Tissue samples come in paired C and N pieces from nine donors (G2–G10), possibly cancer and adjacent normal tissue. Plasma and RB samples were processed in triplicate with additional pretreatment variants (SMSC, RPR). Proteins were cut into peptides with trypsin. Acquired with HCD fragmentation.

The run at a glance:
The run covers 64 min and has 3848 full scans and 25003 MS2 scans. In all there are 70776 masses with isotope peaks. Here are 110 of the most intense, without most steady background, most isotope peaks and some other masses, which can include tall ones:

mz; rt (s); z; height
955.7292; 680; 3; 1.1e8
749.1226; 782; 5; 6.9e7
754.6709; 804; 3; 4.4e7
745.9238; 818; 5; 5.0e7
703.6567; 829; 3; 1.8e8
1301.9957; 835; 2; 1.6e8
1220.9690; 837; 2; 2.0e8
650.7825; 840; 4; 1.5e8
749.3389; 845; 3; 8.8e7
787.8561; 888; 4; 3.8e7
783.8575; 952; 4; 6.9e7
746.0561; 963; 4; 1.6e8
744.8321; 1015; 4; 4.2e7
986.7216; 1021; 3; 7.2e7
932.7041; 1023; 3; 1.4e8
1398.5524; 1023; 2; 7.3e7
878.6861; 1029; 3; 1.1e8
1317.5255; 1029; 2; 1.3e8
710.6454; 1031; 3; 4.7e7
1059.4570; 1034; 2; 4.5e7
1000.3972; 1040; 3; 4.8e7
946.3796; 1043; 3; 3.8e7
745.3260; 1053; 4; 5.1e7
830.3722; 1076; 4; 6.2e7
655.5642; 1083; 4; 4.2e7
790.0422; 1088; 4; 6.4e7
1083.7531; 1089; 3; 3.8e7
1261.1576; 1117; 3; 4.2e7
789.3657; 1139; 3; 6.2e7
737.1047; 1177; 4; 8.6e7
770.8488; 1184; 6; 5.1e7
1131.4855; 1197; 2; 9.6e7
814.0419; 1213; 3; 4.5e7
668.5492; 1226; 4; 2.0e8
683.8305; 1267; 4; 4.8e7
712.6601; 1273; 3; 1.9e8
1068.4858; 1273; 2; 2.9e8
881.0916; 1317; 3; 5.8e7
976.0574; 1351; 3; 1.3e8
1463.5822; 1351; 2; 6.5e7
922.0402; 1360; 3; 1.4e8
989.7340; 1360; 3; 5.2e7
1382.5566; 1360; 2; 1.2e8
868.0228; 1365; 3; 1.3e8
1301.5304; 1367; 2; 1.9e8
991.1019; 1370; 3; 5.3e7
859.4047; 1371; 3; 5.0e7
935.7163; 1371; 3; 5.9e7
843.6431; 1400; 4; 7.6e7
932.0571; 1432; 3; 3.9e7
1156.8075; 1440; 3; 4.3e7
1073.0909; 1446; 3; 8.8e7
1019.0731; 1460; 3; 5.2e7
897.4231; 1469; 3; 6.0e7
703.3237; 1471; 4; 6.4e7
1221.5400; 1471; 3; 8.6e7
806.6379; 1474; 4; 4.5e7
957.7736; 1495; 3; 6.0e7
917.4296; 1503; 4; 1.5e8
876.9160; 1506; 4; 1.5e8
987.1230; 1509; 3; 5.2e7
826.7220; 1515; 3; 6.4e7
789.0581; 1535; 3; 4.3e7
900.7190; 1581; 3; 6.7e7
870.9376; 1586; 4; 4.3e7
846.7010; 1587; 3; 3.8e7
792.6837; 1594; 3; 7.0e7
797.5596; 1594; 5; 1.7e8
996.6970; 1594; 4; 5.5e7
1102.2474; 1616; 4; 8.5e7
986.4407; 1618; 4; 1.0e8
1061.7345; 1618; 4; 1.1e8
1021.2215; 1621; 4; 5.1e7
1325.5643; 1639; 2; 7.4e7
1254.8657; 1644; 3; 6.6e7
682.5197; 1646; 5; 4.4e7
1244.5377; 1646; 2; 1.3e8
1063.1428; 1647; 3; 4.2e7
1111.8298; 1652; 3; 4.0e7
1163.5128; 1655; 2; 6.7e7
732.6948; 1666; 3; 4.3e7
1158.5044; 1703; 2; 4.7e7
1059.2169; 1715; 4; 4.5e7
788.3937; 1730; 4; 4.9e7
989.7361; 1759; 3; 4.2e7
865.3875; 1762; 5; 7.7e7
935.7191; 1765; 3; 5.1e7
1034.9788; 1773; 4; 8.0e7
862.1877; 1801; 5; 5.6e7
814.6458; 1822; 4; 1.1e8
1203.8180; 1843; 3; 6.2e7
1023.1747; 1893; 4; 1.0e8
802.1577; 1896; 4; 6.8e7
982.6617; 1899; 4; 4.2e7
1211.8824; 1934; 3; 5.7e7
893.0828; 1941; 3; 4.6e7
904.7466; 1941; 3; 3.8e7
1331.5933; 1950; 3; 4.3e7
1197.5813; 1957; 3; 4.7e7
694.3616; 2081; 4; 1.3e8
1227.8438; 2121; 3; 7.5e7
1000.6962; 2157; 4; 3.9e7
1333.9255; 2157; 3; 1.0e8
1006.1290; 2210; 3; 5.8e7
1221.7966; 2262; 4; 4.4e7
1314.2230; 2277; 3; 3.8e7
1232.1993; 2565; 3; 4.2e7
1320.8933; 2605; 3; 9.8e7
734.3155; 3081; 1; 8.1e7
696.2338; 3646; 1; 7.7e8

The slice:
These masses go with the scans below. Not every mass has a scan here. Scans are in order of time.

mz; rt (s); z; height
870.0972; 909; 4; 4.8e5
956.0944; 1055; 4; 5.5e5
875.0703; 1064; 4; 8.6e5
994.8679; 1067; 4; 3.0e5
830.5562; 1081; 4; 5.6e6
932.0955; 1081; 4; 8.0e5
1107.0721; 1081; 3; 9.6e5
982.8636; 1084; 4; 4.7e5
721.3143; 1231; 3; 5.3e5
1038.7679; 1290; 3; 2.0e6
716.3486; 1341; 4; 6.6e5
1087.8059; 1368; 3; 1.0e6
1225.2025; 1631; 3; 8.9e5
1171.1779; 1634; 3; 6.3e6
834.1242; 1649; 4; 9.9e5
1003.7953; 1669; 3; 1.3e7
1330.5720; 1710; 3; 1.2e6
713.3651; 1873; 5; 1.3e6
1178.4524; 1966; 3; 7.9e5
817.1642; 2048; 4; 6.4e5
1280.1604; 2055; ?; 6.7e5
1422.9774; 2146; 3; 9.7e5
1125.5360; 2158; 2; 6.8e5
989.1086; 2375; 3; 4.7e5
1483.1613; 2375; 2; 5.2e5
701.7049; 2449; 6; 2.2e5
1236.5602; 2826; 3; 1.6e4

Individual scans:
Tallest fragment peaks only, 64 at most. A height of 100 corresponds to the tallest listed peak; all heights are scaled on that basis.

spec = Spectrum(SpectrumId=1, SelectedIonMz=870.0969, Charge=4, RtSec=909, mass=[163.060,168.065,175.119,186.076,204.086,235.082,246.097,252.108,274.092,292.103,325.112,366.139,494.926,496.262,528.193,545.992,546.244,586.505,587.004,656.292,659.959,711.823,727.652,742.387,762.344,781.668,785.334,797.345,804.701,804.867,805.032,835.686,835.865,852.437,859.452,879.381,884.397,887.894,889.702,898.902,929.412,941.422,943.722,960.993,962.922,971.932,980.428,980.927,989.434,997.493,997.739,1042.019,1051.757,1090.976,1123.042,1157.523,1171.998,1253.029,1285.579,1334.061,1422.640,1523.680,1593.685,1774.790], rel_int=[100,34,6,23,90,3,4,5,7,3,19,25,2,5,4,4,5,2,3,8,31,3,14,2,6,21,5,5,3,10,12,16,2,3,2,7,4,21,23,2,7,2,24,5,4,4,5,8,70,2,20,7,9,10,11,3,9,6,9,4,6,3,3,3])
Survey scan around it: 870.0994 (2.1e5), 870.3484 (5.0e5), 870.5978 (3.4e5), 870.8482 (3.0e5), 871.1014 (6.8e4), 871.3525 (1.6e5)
Peaks accounted for: y1+ +R = 175.119, y4+ +PSH = 496.262, y5+ +C[+57.0215] = 656.292, y6+ +E = 785.334, y7+ +V = 884.397, y8+ +L = 997.493, y9+ +C[+57.0215] = 1157.523, y11+ +GA = 1285.579, y12+ +H = 1422.640, y12++ = 711.823, y13+ +T = 1523.680, y13++ = 762.344, b2+ +NH = 252.108, b2-NH3+ = 235.082, ox HexNAc-2H2O = 168.065, ox HexNAc-H2O = 186.076, ox HexNAc = 204.086, ox HexHexNAc = 366.139, ox Hex2HexNAc = 528.193, Y2++++ = 545.992, Y3++++ = 586.505, Y1+++ = 659.959, Y2+++ = 727.652, Y3+++ = 781.668, Y4+++ = 835.686, Y0++ = 887.894, Y5+++ = 889.702, Y1++ = 989.434, Y2++ = 1090.976, Y3++ = 1171.998, Y4++ = 1253.029, Y5++ = 1334.061, Y0+ = 1774.790, Y2++++ iso1 = 546.244
Match: NHTHGAC[+57.0215]LVEC[+57.0215]PSHR carrying about 1703 Da of N-glycan of unsettled composition, probability 0.90

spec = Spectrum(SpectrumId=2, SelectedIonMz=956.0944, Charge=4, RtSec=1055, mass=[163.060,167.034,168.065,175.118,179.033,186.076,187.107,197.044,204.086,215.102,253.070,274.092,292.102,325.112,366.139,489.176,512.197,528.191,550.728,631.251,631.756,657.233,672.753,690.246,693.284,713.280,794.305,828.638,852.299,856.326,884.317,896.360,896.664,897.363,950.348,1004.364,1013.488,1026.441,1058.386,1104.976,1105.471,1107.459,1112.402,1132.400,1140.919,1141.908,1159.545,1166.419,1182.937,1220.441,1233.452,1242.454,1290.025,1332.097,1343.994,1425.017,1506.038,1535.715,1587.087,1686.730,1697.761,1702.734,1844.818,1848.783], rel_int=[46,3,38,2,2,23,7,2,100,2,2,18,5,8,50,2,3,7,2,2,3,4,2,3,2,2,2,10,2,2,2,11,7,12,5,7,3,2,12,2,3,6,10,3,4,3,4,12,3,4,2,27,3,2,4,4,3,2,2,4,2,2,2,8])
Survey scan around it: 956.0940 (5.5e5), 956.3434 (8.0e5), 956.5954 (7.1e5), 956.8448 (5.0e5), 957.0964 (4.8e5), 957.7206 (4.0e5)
Peaks accounted for: y1+ +R = 175.118, y11+++ = 512.197, b2+ +DV = 215.102, b6+ = 690.246, b8+ +GH = 884.317, y13-NH3++ = 852.299, a2+ = 187.107, a8+ = 856.326, ox HexNAc-2H2O = 168.065, ox HexNAc-H2O = 186.076, ox HexNAc = 204.086, ox HexHexNAc = 366.139, ox Hex2HexNAc = 528.191, Y1+++ = 828.638, Y3+++ = 950.348, Y4+++ = 1004.364, Y5+++ = 1058.386, Y0++ = 1140.919, Y1++ = 1242.454, Y2++ = 1343.994, Y3++ = 1425.017, Y4++ = 1506.038, Y5++ = 1587.087
Match: DVEC[+57.0215]GEGHFC[+57.0215]HDNQTC[+57.0215]C[+57.0215]R with an N-glycan of about 1541 Da, composition not settled, probability 0.90

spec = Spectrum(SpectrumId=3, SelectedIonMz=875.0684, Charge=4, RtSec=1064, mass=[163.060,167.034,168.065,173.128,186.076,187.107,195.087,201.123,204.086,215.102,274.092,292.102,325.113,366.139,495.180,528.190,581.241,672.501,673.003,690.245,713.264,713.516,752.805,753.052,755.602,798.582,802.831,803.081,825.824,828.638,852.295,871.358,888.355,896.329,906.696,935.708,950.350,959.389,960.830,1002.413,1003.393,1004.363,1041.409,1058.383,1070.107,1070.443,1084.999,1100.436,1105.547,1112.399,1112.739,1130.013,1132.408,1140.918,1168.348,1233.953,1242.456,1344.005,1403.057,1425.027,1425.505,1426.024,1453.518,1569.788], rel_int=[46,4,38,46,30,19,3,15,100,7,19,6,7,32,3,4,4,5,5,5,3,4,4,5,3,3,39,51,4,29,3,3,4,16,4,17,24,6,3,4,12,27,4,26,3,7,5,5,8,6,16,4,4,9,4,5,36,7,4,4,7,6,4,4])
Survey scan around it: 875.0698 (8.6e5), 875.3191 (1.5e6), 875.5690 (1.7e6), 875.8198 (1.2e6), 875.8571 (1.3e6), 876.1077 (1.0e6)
Peaks accounted for: none made
Match: not identified

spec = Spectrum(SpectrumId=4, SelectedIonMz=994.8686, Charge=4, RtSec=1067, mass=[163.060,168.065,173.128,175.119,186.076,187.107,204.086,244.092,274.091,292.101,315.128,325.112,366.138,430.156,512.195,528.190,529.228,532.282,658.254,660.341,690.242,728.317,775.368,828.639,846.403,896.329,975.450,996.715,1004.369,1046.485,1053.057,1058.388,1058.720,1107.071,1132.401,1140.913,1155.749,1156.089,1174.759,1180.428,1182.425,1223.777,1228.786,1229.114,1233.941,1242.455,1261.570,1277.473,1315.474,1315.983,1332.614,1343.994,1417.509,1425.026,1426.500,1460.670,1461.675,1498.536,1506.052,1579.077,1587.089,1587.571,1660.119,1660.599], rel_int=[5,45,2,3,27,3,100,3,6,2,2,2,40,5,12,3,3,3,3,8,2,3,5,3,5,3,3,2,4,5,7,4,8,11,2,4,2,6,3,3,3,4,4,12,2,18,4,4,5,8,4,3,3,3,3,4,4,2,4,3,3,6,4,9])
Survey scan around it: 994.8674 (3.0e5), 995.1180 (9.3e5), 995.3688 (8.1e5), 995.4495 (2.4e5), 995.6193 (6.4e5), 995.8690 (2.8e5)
Peaks accounted for: none made
Match: unidentified

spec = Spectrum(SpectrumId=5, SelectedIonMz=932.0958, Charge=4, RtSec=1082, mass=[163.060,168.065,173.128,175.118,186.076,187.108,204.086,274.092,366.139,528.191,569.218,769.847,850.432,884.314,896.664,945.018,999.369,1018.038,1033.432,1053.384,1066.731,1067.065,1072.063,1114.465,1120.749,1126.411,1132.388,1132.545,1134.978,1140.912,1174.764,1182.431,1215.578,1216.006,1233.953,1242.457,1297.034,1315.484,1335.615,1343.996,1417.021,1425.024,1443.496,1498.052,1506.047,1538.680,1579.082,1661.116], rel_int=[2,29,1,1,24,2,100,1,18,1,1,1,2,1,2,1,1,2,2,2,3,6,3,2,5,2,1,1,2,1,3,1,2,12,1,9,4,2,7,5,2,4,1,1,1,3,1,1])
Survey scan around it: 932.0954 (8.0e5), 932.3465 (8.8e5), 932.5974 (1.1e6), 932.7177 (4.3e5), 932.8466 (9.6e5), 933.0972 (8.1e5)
Peaks accounted for: none made
Match: no peptide assigned

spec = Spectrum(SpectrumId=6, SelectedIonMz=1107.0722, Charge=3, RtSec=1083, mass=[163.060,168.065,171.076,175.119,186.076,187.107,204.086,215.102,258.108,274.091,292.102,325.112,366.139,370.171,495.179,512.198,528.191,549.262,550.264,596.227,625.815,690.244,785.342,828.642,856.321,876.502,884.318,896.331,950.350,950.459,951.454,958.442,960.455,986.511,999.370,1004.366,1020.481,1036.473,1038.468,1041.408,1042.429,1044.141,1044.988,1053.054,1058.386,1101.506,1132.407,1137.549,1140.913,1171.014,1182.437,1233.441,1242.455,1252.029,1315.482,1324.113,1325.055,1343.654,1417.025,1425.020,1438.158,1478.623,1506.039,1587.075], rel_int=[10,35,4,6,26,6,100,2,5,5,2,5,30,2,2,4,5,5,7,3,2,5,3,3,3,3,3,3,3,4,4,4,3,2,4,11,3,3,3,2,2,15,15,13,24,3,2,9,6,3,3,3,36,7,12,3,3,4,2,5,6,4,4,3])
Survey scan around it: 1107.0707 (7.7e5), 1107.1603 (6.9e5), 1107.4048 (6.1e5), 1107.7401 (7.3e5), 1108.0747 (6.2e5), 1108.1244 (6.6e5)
Peaks accounted for: y1+ +R = 175.119, y3+ +C[+57.0215]C[+57.0215] = 495.179, y4+ +T = 596.227, b2+ +DV = 215.102, b6+ = 690.244, b8+ +GH = 884.318, a2+ = 187.107, a8+ = 856.321, ox HexNAc-2H2O = 168.065, ox HexNAc-H2O = 186.076, ox HexNAc = 204.086, ox HexHexNAc = 366.139, ox HexHexNAcFuc = 512.198, ox Hex2HexNAc = 528.191, Y1+++ = 828.642, Y2+++ = 896.331, Y3+++ = 950.350, Y4+++ = 1004.366, Y5+++ = 1058.386, Y0++ = 1140.913, Y1++ = 1242.455, Y1+Fuc++ = 1315.482, Y2+Fuc++ = 1417.025, Y3++ = 1425.020, Y4++ = 1506.039, Y5++ = 1587.075
Match: DVEC[+57.0215]GEGHFC[+57.0215]HDNQTC[+57.0215]C[+57.0215]R, glycosylated (about 1038 Da of glycan, composition uncertain), probability 0.90

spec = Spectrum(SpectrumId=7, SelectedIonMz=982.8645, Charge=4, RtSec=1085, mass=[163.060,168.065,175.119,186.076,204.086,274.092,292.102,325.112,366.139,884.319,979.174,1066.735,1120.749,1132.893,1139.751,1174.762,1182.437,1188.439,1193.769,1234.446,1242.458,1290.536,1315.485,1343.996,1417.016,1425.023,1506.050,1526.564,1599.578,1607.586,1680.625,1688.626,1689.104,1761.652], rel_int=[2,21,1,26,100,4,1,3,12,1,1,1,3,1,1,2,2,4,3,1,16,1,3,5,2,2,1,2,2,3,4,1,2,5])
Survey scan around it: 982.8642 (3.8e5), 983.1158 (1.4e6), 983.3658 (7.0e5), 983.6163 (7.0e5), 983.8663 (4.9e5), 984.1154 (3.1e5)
Peaks accounted for: none made
Match: none found

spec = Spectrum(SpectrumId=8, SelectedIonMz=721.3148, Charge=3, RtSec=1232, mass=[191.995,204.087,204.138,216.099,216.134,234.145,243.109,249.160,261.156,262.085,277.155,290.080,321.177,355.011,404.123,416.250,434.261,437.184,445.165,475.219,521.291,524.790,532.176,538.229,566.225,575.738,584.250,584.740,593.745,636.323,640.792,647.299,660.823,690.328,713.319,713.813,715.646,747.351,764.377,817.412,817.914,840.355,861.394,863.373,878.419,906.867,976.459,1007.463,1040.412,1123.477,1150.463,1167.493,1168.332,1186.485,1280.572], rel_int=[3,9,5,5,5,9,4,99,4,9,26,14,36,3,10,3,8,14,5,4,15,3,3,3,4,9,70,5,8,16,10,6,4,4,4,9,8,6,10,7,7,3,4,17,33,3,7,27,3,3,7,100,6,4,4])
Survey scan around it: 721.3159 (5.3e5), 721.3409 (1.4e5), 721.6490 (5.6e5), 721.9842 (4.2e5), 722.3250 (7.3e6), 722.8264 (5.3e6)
Peaks accounted for: y2+ +NK = 261.156, y5+ +EEQ = 647.299, y7+ +SE = 863.373, y8+ +L = 976.459, b7+ = 840.355, b10+ +MSQ = 1186.485, b10++ = 593.745, b9-H2O+ = 1040.412, b10-H2O++ = 584.740, precursor-NH3+++ = 715.646
Match: ETQTHENMSQLSEEEQNK, probability 0.90

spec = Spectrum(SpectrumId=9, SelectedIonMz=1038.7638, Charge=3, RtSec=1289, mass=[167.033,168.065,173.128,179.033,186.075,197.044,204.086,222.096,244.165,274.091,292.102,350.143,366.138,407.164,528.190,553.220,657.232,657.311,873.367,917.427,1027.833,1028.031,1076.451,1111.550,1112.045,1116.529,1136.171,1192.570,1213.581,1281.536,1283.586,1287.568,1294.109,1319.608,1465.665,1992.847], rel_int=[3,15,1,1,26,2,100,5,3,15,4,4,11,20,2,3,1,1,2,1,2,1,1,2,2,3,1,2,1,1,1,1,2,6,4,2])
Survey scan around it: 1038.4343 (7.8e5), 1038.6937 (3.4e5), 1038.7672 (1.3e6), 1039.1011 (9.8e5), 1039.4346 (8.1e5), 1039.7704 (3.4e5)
Peaks accounted for: none made
Match: unidentified

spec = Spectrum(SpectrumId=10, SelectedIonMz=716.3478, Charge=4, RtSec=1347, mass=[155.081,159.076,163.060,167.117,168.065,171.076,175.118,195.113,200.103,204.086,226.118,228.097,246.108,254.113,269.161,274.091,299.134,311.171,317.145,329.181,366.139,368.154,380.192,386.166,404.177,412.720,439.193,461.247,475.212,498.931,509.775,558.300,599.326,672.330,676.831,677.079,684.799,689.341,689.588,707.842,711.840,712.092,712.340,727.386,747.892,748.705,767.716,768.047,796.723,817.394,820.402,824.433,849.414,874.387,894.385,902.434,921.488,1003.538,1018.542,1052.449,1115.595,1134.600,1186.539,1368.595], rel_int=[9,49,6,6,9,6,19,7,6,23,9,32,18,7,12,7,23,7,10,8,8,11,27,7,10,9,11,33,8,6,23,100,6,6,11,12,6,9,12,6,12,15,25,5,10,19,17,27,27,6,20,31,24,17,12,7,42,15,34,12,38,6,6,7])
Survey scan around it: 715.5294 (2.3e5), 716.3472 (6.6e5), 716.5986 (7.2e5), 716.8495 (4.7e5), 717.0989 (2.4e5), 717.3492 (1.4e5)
Peaks accounted for: y1+ +R = 175.118, y5+ = 599.326, y6+ +Q = 727.386, y7+ +P = 824.433, y7++ = 412.720, y8+ +P = 921.488, y8++ = 461.247, y9+ +P = 1018.542, y9++ = 509.775, y10+ +P = 1115.595, y10++ = 558.300, y14++ = 747.892, y14+++ = 498.931, y20+++ = 748.705, y21+++ +G = 767.716, y22+++ +S = 796.723, y23+++ +A = 820.402, y24+++ +S = 849.414, y26++++ +SA = 676.831, b2+ +SA = 159.076, b3+ +S = 246.108, b4+ +A = 317.145, b5+ +S = 404.177, b6+ +A = 475.212, b14+ = 1368.595, b14++ = 684.799, b18++ = 874.387, b3-H2O+ = 228.097, b4-H2O+ = 299.134, b5-H2O+ = 386.166, precursor-H2O++++ = 711.840, precursor-NH3++++ = 712.092, internal GP = 155.081, internal PP-CO = 167.117, internal PP = 195.113, internal QP = 226.118, internal QLS-H2O = 311.171, internal QLS = 329.181, internal QPPG = 380.192, y26++++ iso1 = 677.079, precursor-NH3++++ iso1 = 712.340, y21+++ iso1 = 768.047
Match: SASASASGPC[+57.0215]VHQQPPGQPPPPQLSSHR, probability 0.99

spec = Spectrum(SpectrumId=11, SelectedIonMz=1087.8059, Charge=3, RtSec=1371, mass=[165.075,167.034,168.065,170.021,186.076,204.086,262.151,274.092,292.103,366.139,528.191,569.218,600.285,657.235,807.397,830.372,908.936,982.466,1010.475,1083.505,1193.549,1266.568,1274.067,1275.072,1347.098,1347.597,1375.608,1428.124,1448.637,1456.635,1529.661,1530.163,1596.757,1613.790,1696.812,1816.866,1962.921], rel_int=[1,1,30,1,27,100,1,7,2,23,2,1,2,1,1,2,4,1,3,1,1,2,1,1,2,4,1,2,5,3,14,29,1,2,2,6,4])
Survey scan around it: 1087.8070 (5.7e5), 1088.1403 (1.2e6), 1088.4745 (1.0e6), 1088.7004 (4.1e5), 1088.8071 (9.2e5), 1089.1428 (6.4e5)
Peaks accounted for: y2+ +SR = 262.151, y5+ +SHN = 600.285, y7+ +TE = 830.372, ox HexNAc-2H2O = 168.065, ox HexNAc-H2O = 186.076, ox HexNAc = 204.086, ox HexHexNAc = 366.139, ox Hex2HexNAc = 528.191, Y0++ = 807.397, Y1++ = 908.936, Y2++ = 1010.475, Y2+Fuc++ = 1083.505, Y0+ = 1613.790, Y1+ = 1816.866, Y1+Fuc+ = 1962.921
Match: EINSLNLTESHNSR with an N-glycan of about 1648 Da, composition not settled, probability 0.90

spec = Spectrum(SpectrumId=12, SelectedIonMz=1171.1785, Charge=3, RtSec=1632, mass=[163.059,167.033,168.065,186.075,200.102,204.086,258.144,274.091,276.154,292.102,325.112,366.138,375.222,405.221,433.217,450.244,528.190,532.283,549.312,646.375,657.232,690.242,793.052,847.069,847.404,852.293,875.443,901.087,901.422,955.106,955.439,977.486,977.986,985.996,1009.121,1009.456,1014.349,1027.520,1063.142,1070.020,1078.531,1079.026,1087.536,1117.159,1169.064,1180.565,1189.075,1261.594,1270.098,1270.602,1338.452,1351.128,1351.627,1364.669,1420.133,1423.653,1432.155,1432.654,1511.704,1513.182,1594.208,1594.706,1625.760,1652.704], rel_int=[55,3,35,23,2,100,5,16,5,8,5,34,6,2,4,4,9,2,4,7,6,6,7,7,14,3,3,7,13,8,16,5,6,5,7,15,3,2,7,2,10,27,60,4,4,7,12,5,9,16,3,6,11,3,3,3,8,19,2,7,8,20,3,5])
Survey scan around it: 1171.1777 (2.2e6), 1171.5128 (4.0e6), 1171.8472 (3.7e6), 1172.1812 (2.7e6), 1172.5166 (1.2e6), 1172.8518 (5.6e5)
Peaks accounted for: y2+ +EK = 276.154, y3+ +V = 375.222, y6+ +GTI = 646.375, y8+ +ND = 875.443, b2+ +QA = 200.102, b4+ +IH = 450.244, b5+ +V = 549.312, y2-H2O+ = 258.144, b4-NH3+ = 433.217, b5-NH3+ = 532.283, b10-H2O+ = 1078.531, ox HexNAc-2H2O = 168.065, ox HexNAc-H2O = 186.075, ox HexNAc = 204.086, ox HexHexNAc = 366.138, ox Hex2HexNAc = 528.190, Y2+++ = 793.052, Y3+++ = 847.069, Y4+++ = 901.087, Y5+++ = 955.106, Y0++ = 985.996, Y1++ = 1087.536, Y2++ = 1189.075, Y3++ = 1270.098, Y4++ = 1351.128, Y5++ = 1432.155, Y3+++ iso1 = 847.404, Y4+++ iso1 = 901.422, Y5+++ iso1 = 955.439, Y3++ iso1 = 1270.602, Y4++ iso1 = 1351.627, Y5++ iso1 = 1432.654
Match: QAIHVGNQTFNDGTIVEK carrying about 1541 Da of N-glycan of unsettled composition, probability 0.90

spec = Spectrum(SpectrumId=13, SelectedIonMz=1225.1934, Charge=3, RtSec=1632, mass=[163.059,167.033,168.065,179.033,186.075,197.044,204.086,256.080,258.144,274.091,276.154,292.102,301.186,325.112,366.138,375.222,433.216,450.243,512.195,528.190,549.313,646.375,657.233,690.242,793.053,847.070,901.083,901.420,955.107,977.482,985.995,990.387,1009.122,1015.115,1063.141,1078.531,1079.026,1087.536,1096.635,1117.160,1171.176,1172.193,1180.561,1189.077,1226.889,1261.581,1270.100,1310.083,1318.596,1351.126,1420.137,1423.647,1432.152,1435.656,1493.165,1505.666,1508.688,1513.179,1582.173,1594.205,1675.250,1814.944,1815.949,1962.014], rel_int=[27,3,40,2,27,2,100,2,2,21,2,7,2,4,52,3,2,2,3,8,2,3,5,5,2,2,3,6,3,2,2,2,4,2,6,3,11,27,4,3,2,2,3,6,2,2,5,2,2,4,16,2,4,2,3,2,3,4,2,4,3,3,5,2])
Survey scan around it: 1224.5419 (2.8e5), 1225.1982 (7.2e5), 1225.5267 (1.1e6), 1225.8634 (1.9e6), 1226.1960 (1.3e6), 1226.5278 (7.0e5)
Peaks accounted for: y2+ +EK = 276.154, y3+ +V = 375.222, y6+ +GTI = 646.375, b4+ = 450.243, b5+ +V = 549.313, y2-H2O+ = 258.144, b4-NH3+ = 433.216, b10-H2O+ = 1078.531, ox HexNAc-2H2O = 168.065, ox HexNAc-H2O = 186.075, ox HexNAc = 204.086, ox HexHexNAc = 366.138, ox Hex2HexNAc = 528.190, Y2+++ = 793.053, Y3+++ = 847.070, Y4+++ = 901.083, Y5+++ = 955.107, Y0++ = 985.995, Y1++ = 1087.536, Y2++ = 1189.077, Y3++ = 1270.100, Y4++ = 1351.126, Y5++ = 1432.152, Y4+++ iso1 = 901.420
Match: QAIHVGNQTFNDGTIVEK carrying about 1703 Da of N-glycan of unsettled composition, probability 0.90

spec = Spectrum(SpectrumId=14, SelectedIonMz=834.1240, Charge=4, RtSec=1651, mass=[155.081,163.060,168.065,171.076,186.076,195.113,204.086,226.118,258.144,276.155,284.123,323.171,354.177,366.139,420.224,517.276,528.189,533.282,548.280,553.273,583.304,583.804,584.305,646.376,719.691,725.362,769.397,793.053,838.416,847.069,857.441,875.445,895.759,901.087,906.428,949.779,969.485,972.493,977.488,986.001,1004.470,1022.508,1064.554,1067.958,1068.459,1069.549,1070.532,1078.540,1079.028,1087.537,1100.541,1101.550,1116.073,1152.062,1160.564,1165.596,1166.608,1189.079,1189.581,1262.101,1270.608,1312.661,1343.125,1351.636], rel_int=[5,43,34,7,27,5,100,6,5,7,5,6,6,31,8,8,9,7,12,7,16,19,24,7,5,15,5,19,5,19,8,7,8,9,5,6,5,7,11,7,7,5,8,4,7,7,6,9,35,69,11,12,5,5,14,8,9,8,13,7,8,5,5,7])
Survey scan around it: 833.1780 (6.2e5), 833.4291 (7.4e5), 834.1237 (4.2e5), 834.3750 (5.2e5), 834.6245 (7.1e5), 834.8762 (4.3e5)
Peaks accounted for: y2+ +EK = 276.155, y6+ = 646.376, y8+ +ND = 875.445, y9+ +F = 1022.508, y2-H2O+ = 258.144, y8-H2O+ = 857.441, y10-H2O++ = 553.273, b10-H2O+ = 1078.540, ox HexNAc-2H2O = 168.065, ox HexNAc-H2O = 186.076, ox HexNAc = 204.086, ox HexHexNAc = 366.139, ox Hex2HexNAc = 528.189, Y1+++ = 725.362, Y2+++ = 793.053, Y3+++ = 847.069, Y4+++ = 901.087, Y0++ = 986.001, Y1++ = 1087.537, Y1+Fuc++ = 1160.564, Y2++ = 1189.079, Y2+Fuc++ = 1262.101, Y2++ iso1 = 1189.581
Match: QAIHVGN[+1362.4808]QTFNDGTIVEK, probability 0.90

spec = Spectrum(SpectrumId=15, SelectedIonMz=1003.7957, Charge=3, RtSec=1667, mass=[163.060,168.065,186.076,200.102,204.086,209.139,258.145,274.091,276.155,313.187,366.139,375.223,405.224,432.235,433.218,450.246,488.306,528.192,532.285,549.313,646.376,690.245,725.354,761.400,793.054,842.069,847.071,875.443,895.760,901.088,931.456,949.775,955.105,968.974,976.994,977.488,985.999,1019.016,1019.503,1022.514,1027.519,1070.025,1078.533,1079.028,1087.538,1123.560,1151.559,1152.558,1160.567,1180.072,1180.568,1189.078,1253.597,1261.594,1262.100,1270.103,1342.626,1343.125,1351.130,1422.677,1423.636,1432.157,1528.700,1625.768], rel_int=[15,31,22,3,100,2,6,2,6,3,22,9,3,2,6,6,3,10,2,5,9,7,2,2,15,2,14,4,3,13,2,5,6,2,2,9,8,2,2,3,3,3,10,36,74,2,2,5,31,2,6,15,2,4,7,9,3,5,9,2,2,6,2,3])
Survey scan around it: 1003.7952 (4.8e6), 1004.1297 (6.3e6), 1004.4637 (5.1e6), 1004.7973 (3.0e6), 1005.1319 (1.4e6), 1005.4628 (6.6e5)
Peaks accounted for: y2+ +EK = 276.155, y3+ +V = 375.223, y4+ +I = 488.306, y6+ +GT = 646.376, y7+ +D = 761.400, y8+ +N = 875.443, y9+ +F = 1022.514, y10+ +T = 1123.560, y13+ +GNQ = 1422.677, b2+ +QA = 200.102, b3+ +I = 313.187, b4+ +H = 450.246, b5+ +V = 549.313, y2-H2O+ = 258.145, b4-H2O+ = 432.235, b4-NH3+ = 433.218, b5-NH3+ = 532.285, b10-H2O+ = 1078.533, ox HexNAc-2H2O = 168.065, ox HexNAc-H2O = 186.076, ox HexNAc = 204.086, ox HexHexNAc = 366.139, ox Hex2HexNAc = 528.192, Y1+++ = 725.354, Y2+++ = 793.054, Y3+++ = 847.071, Y4+++ = 901.088, Y5+++ = 955.105, Y0++ = 985.999, Y1++ = 1087.538, Y1+Fuc++ = 1160.567, Y2++ = 1189.078, Y2+Fuc++ = 1262.100, Y3++ = 1270.103, Y4++ = 1351.130, Y5++ = 1432.157
Match: QAIHVGN[+1038.3751]QTFNDGTIVEK, probability 0.90

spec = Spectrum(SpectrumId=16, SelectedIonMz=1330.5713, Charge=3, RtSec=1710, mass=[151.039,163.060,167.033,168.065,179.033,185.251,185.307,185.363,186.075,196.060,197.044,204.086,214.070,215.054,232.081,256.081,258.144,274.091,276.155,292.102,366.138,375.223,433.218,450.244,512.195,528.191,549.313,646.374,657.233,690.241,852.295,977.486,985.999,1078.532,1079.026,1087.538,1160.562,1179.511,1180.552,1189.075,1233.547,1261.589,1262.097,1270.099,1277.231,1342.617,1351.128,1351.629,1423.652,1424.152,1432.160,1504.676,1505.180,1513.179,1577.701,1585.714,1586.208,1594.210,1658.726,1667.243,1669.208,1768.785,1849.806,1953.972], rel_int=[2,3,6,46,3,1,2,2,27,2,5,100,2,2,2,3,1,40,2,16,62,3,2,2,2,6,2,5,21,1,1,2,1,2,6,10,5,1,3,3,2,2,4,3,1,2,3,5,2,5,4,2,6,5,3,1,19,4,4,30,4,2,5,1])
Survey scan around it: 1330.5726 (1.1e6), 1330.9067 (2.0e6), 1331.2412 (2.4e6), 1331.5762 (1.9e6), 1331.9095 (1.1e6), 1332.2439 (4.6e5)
Peaks accounted for: y2+ +EK = 276.155, y3+ +V = 375.223, y6+ +GTI = 646.374, b4+ = 450.244, b5+ +V = 549.313, y2-H2O+ = 258.144, b4-NH3+ = 433.218, b10-H2O+ = 1078.532, ox HexNAc-2H2O = 168.065, ox HexNAc-H2O = 186.075, ox HexNAc = 204.086, ox NeuAc-H2O = 274.091, ox NeuAc = 292.102, ox HexHexNAc = 366.138, ox HexHexNAcFuc = 512.195, ox Hex2HexNAc = 528.191, ox HexHexNAcNeuAc = 657.233, Y0++ = 985.999, Y1++ = 1087.538, Y1+Fuc++ = 1160.562, Y2++ = 1189.075, Y2+Fuc++ = 1262.097, Y3++ = 1270.099, Y4++ = 1351.128, Y5++ = 1432.160, Y4++ iso1 = 1351.629
Match: QAIHVGN[+2018.7084]QTFNDGTIVEK, probability 0.90

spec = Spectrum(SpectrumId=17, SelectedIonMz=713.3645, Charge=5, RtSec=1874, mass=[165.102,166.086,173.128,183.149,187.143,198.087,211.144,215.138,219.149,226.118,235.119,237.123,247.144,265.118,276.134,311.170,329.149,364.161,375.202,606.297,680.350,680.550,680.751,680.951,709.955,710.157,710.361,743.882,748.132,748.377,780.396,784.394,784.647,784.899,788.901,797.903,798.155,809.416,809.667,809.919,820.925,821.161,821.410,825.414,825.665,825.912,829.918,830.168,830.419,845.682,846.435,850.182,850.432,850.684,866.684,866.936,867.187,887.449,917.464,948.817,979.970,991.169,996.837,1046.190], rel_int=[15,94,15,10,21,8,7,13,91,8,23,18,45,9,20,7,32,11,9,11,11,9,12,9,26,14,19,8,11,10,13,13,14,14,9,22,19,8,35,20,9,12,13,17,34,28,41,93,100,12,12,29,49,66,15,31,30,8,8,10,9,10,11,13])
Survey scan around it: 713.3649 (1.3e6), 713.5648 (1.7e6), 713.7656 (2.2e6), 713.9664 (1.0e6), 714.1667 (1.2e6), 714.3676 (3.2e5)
Peaks accounted for: y1+ +F = 166.086, y2+ +Y = 329.149, y13++ = 797.903, y16++ +SNY = 979.970, y25+++ = 996.837, b2+ +VF = 247.144, b3+ +Q = 375.202, b7+ = 809.416, y13-H2O++ = 788.901, a2+ = 219.149, precursor-NH3^5 = 709.955, internal PHE = 364.161, internal PHENK = 606.297, precursor-NH3^5 iso1 = 710.157, precursor-NH3^5 iso2 = 710.361
Match: VFQSLPHENKPLTLSNYQTNKAKHDELTYF, probability 0.90

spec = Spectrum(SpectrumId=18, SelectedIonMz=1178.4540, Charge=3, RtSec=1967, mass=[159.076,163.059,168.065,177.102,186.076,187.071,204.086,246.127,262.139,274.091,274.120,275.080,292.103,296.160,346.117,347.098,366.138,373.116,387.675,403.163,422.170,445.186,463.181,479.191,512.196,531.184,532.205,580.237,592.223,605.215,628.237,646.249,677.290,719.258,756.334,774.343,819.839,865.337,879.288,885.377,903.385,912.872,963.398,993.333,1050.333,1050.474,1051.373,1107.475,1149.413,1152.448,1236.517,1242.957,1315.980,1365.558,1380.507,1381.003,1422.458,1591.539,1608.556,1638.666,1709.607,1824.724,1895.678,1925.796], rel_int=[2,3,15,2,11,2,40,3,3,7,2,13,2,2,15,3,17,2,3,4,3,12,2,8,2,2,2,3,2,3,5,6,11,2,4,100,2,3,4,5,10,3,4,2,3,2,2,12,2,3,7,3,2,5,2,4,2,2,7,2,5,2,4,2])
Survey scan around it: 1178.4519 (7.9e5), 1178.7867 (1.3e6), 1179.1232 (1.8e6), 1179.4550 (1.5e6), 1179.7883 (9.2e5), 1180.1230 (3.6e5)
Peaks accounted for: y2+ +DK = 262.139, y3+ +C[+57.0215] = 422.170, y4+ +G = 479.191, y5+ +T = 580.237, y6+ +P = 677.290, y7+ +P = 774.343, y7++ = 387.675, y8+ +E = 903.385, y10+ +GF = 1107.475, y11+ +E = 1236.517, y12+ +E = 1365.558, y14+ +C[+57.0215]L = 1638.666, y14++ = 819.839, y16+ +GE = 1824.724, y16++ = 912.872, y17+ +T = 1925.796, y17++ = 963.398, b2+ +NC[+57.0215] = 275.080, b3+ +A = 346.117, b4+ +V = 445.186, b5+ +C[+57.0215] = 605.215, b6+ +N = 719.258, b7+ +C[+57.0215] = 879.288, b9+ +GG = 993.333, b13+ = 1422.458, b15+ +SV = 1608.556, b16+ +T = 1709.607, b18+ +GE = 1895.678, y7-H2O+ = 756.334, y8-H2O+ = 885.377, b15-NH3+ = 1591.539, internal TG = 159.076, internal GE = 187.071, internal C[+57.0215]L-CO = 246.127, internal C[+57.0215]L = 274.120, internal PPT = 296.160, internal GEC[+57.0215] = 347.098, internal PC[+57.0215]D = 373.116, internal EC[+57.0215]L = 403.163, internal EEGF = 463.181, internal PTGC[+57.0215]D = 531.184, internal EC[+57.0215]LE = 532.205, internal PPTGC[+57.0215]D = 628.237
Match: NC[+57.0215]AVC[+57.0215]NC[+57.0215]GGGPC[+57.0215]DSVTGEC[+57.0215]LEEGFEPPTGC[+57.0215]DK, probability 0.99

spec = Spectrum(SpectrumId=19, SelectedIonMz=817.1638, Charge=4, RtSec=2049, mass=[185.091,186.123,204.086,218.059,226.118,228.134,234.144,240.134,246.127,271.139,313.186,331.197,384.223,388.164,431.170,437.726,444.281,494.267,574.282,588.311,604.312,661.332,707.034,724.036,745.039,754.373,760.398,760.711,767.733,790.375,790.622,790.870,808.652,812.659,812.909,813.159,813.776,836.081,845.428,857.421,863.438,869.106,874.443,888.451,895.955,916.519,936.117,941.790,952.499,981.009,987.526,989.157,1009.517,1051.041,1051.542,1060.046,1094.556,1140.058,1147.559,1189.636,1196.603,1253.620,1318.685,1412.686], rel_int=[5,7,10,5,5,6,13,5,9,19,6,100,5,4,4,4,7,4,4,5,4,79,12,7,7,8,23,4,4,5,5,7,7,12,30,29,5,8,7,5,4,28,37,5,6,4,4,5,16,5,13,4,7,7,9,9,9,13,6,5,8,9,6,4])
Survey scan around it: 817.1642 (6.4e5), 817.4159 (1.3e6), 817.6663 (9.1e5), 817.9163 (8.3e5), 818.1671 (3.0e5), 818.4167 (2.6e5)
Peaks accounted for: y2+ +SK = 234.144, y3+ +P = 331.197, y4+ +I = 444.281, y5+ +C[+57.0215] = 604.312, y6+ +G = 661.332, y7+ +V = 760.398, y8+ +N = 874.443, y8++ = 437.726, y9+ +L = 987.526, y9++ = 494.267, y10+ +C[+57.0215] = 1147.559, y10++ = 574.282, b3+ +AAQ = 271.139, b4+ +L = 384.223, b6+ +GF = 588.311, b9+ +KTV = 916.519, b11+ +C[+57.0215]I = 1189.636, b12+ +E = 1318.685, b15++ +KNE = 845.428, b16++ +T = 895.955, b17++ +L = 952.499, b18++ +G = 981.009, b19++ +G = 1009.517, b20++ +T = 1060.046, b20+++ = 707.034, b21++ +C[+57.0215] = 1140.058, b22++ +L = 1196.603, b23++ +N = 1253.620, b23+++ = 836.081, b24+++ +V = 869.106, y3-H2O+ = 313.186, y8-NH3+ = 857.421, b20-H2O++ = 1051.041, precursor-H2O++++ = 812.659, precursor-NH3++++ = 812.909, internal PS = 185.091, internal GC[+57.0215] = 218.059, internal LN = 228.134, internal C[+57.0215]LN = 388.164, internal NVGC[+57.0215] = 431.170, precursor-NH3++++ iso1 = 813.159, b20-H2O++ iso1 = 1051.542
Match: AAQLGFKTVC[+57.0215]IEKNETLGGTC[+57.0215]LNVGC[+57.0215]IPSK, probability 0.99

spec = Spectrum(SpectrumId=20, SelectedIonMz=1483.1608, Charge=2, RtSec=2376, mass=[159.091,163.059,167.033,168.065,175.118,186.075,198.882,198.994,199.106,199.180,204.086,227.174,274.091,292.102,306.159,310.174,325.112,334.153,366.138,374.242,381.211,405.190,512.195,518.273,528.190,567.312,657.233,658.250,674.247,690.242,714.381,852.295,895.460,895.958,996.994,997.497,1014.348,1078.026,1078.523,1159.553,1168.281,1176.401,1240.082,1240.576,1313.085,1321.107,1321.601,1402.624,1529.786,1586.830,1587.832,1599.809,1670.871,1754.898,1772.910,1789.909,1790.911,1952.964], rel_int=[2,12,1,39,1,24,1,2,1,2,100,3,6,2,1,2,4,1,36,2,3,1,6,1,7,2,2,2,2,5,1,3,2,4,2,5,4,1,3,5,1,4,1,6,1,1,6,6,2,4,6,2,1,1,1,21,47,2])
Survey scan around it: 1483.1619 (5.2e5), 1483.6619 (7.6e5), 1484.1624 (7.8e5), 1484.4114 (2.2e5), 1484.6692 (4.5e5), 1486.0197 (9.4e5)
Peaks accounted for: y2+ +YK = 310.174, y3+ +A = 381.211, y5+ +SV = 567.312, y6+ +F = 714.381, b2+ +IL = 227.174, b3+ +F = 374.242, a2+ = 199.180, ox HexNAc-2H2O = 168.065, ox HexNAc-H2O = 186.075, ox HexNAc = 204.086, ox HexHexNAc = 366.138, ox Hex2HexNAc = 528.190, Y1++ = 895.460, Y2++ = 996.994, Y3++ = 1078.026, Y5++ = 1240.082, Y0+ = 1586.830, Y1+ = 1789.909, internal FW-CO = 306.159, internal FW = 334.153, internal FWA = 405.190, internal LFWA = 518.273, imm(W) = 159.091, Y2++ iso1 = 997.497, Y3++ iso1 = 1078.523, Y0+ iso1 = 1587.832
Match: ILFWAQNFSVAYK carrying about 1378 Da of N-glycan of unsettled composition, probability 0.90

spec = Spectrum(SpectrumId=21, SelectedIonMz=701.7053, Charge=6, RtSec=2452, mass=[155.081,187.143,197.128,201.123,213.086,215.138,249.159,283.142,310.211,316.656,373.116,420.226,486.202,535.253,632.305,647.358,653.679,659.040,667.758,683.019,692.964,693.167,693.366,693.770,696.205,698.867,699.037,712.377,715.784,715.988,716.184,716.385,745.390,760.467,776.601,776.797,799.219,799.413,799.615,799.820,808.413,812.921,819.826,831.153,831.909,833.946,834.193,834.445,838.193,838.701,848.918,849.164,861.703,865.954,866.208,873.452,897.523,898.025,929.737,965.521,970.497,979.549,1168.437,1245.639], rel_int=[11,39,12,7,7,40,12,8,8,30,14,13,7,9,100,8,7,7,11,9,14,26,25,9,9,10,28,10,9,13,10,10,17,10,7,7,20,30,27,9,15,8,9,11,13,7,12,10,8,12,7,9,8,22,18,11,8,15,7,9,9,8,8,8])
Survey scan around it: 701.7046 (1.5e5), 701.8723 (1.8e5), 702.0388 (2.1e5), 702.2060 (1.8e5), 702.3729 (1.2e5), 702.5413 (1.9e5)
Peaks accounted for: y3+ +C[+57.0215]LK = 420.226, y4+ +D = 535.253, y5+ +P = 632.305, y5++ = 316.656, y6+ +L = 745.390, y7+ +Q = 873.452, b2+ +LT = 215.138, b14++ = 712.377, b2-H2O+ = 197.128, b3-H2O+ = 310.211, a2+ = 187.143, precursor-NH3^6 = 698.867, internal PDC[+57.0215] = 373.116, internal LPDC[+57.0215] = 486.202, precursor-NH3^6 iso1 = 699.037
Match: LTLYDIAHTPGVAADLSHIETKAAVKGYLGPEQLPDC[+57.0215]LK, probability 0.60

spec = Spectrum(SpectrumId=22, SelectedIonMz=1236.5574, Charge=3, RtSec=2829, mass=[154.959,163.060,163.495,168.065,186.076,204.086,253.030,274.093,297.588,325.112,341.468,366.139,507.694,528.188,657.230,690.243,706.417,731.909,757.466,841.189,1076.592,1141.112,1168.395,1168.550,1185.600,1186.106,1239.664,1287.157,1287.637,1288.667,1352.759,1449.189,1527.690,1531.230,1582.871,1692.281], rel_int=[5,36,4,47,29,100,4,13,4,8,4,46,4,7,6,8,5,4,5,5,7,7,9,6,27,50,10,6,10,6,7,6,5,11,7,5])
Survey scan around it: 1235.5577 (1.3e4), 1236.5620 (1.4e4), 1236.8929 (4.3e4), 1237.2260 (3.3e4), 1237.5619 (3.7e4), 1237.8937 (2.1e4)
Peaks accounted for: y6+ = 706.417, y9+ +LQE = 1076.592, y10+ +Y = 1239.664, y11+ +I = 1352.759, y12-H2O++ = 731.909, ox HexNAc-2H2O = 168.065, ox HexNAc-H2O = 186.076, ox HexNAc = 204.086, ox HexHexNAc = 366.139, ox Hex2HexNAc = 528.188, Y1++ = 1185.600, Y2++ = 1287.157, Y4++ = 1449.189, Y1++ iso1 = 1186.106
Match: TGEAN[+1540.5285]LTQIYLQEALDFIK, probability 0.90

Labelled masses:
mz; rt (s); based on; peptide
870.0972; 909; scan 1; NHTHGAC[+57.0215]LVEC[+57.0215]PSHR with an N-glycan of about 1703 Da, composition not settled
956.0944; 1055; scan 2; DVEC[+57.0215]GEGHFC[+57.0215]HDNQTC[+57.0215]C[+57.0215]R plus an N-glycan near 1541 Da; its composition is open
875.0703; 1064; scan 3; unassigned
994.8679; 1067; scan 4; unassigned
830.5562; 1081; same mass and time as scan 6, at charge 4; DVEC[+57.0215]GEGHFC[+57.0215]HDNQTC[+57.0215]C[+57.0215]R, glycosylated (about 1038 Da of glycan, composition uncertain)
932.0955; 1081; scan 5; unassigned
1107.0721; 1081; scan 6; DVEC[+57.0215]GEGHFC[+57.0215]HDNQTC[+57.0215]C[+57.0215]R carrying about 1038 Da of N-glycan of unsettled composition
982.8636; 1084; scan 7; unassigned
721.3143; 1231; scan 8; ETQTHENMSQLSEEEQNK
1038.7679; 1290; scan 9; unassigned
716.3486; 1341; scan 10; SASASASGPC[+57.0215]VHQQPPGQPPPPQLSSHR
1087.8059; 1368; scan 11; EINSLNLTESHNSR carrying about 1648 Da of N-glycan of unsettled composition
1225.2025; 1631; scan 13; QAIHVGNQTFNDGTIVEK carrying about 1703 Da of N-glycan of unsettled composition
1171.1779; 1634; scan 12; QAIHVGNQTFNDGTIVEK, glycosylated (about 1541 Da of glycan, composition uncertain)
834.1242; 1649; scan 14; QAIHVGN[+1362.4808]QTFNDGTIVEK
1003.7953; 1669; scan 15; QAIHVGN[+1038.3751]QTFNDGTIVEK
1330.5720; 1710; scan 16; QAIHVGN[+2018.7084]QTFNDGTIVEK
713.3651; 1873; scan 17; VFQSLPHENKPLTLSNYQTNKAKHDELTYF
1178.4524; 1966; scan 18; NC[+57.0215]AVC[+57.0215]NC[+57.0215]GGGPC[+57.0215]DSVTGEC[+57.0215]LEEGFEPPTGC[+57.0215]DK
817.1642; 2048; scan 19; AAQLGFKTVC[+57.0215]IEKNETLGGTC[+57.0215]LNVGC[+57.0215]IPSK
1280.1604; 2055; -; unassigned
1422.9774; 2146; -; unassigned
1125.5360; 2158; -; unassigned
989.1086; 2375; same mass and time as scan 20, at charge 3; ILFWAQNFSVAYK with an N-glycan of about 1378 Da, composition not settled
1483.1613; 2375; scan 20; ILFWAQNFSVAYK plus an N-glycan near 1378 Da; its composition is open
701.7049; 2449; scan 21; LTLYDIAHTPGVAADLSHIETKAAVKGYLGPEQLPDC[+57.0215]LK (uncertain)
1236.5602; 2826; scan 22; TGEAN[+1540.5285]LTQIYLQEALDFIK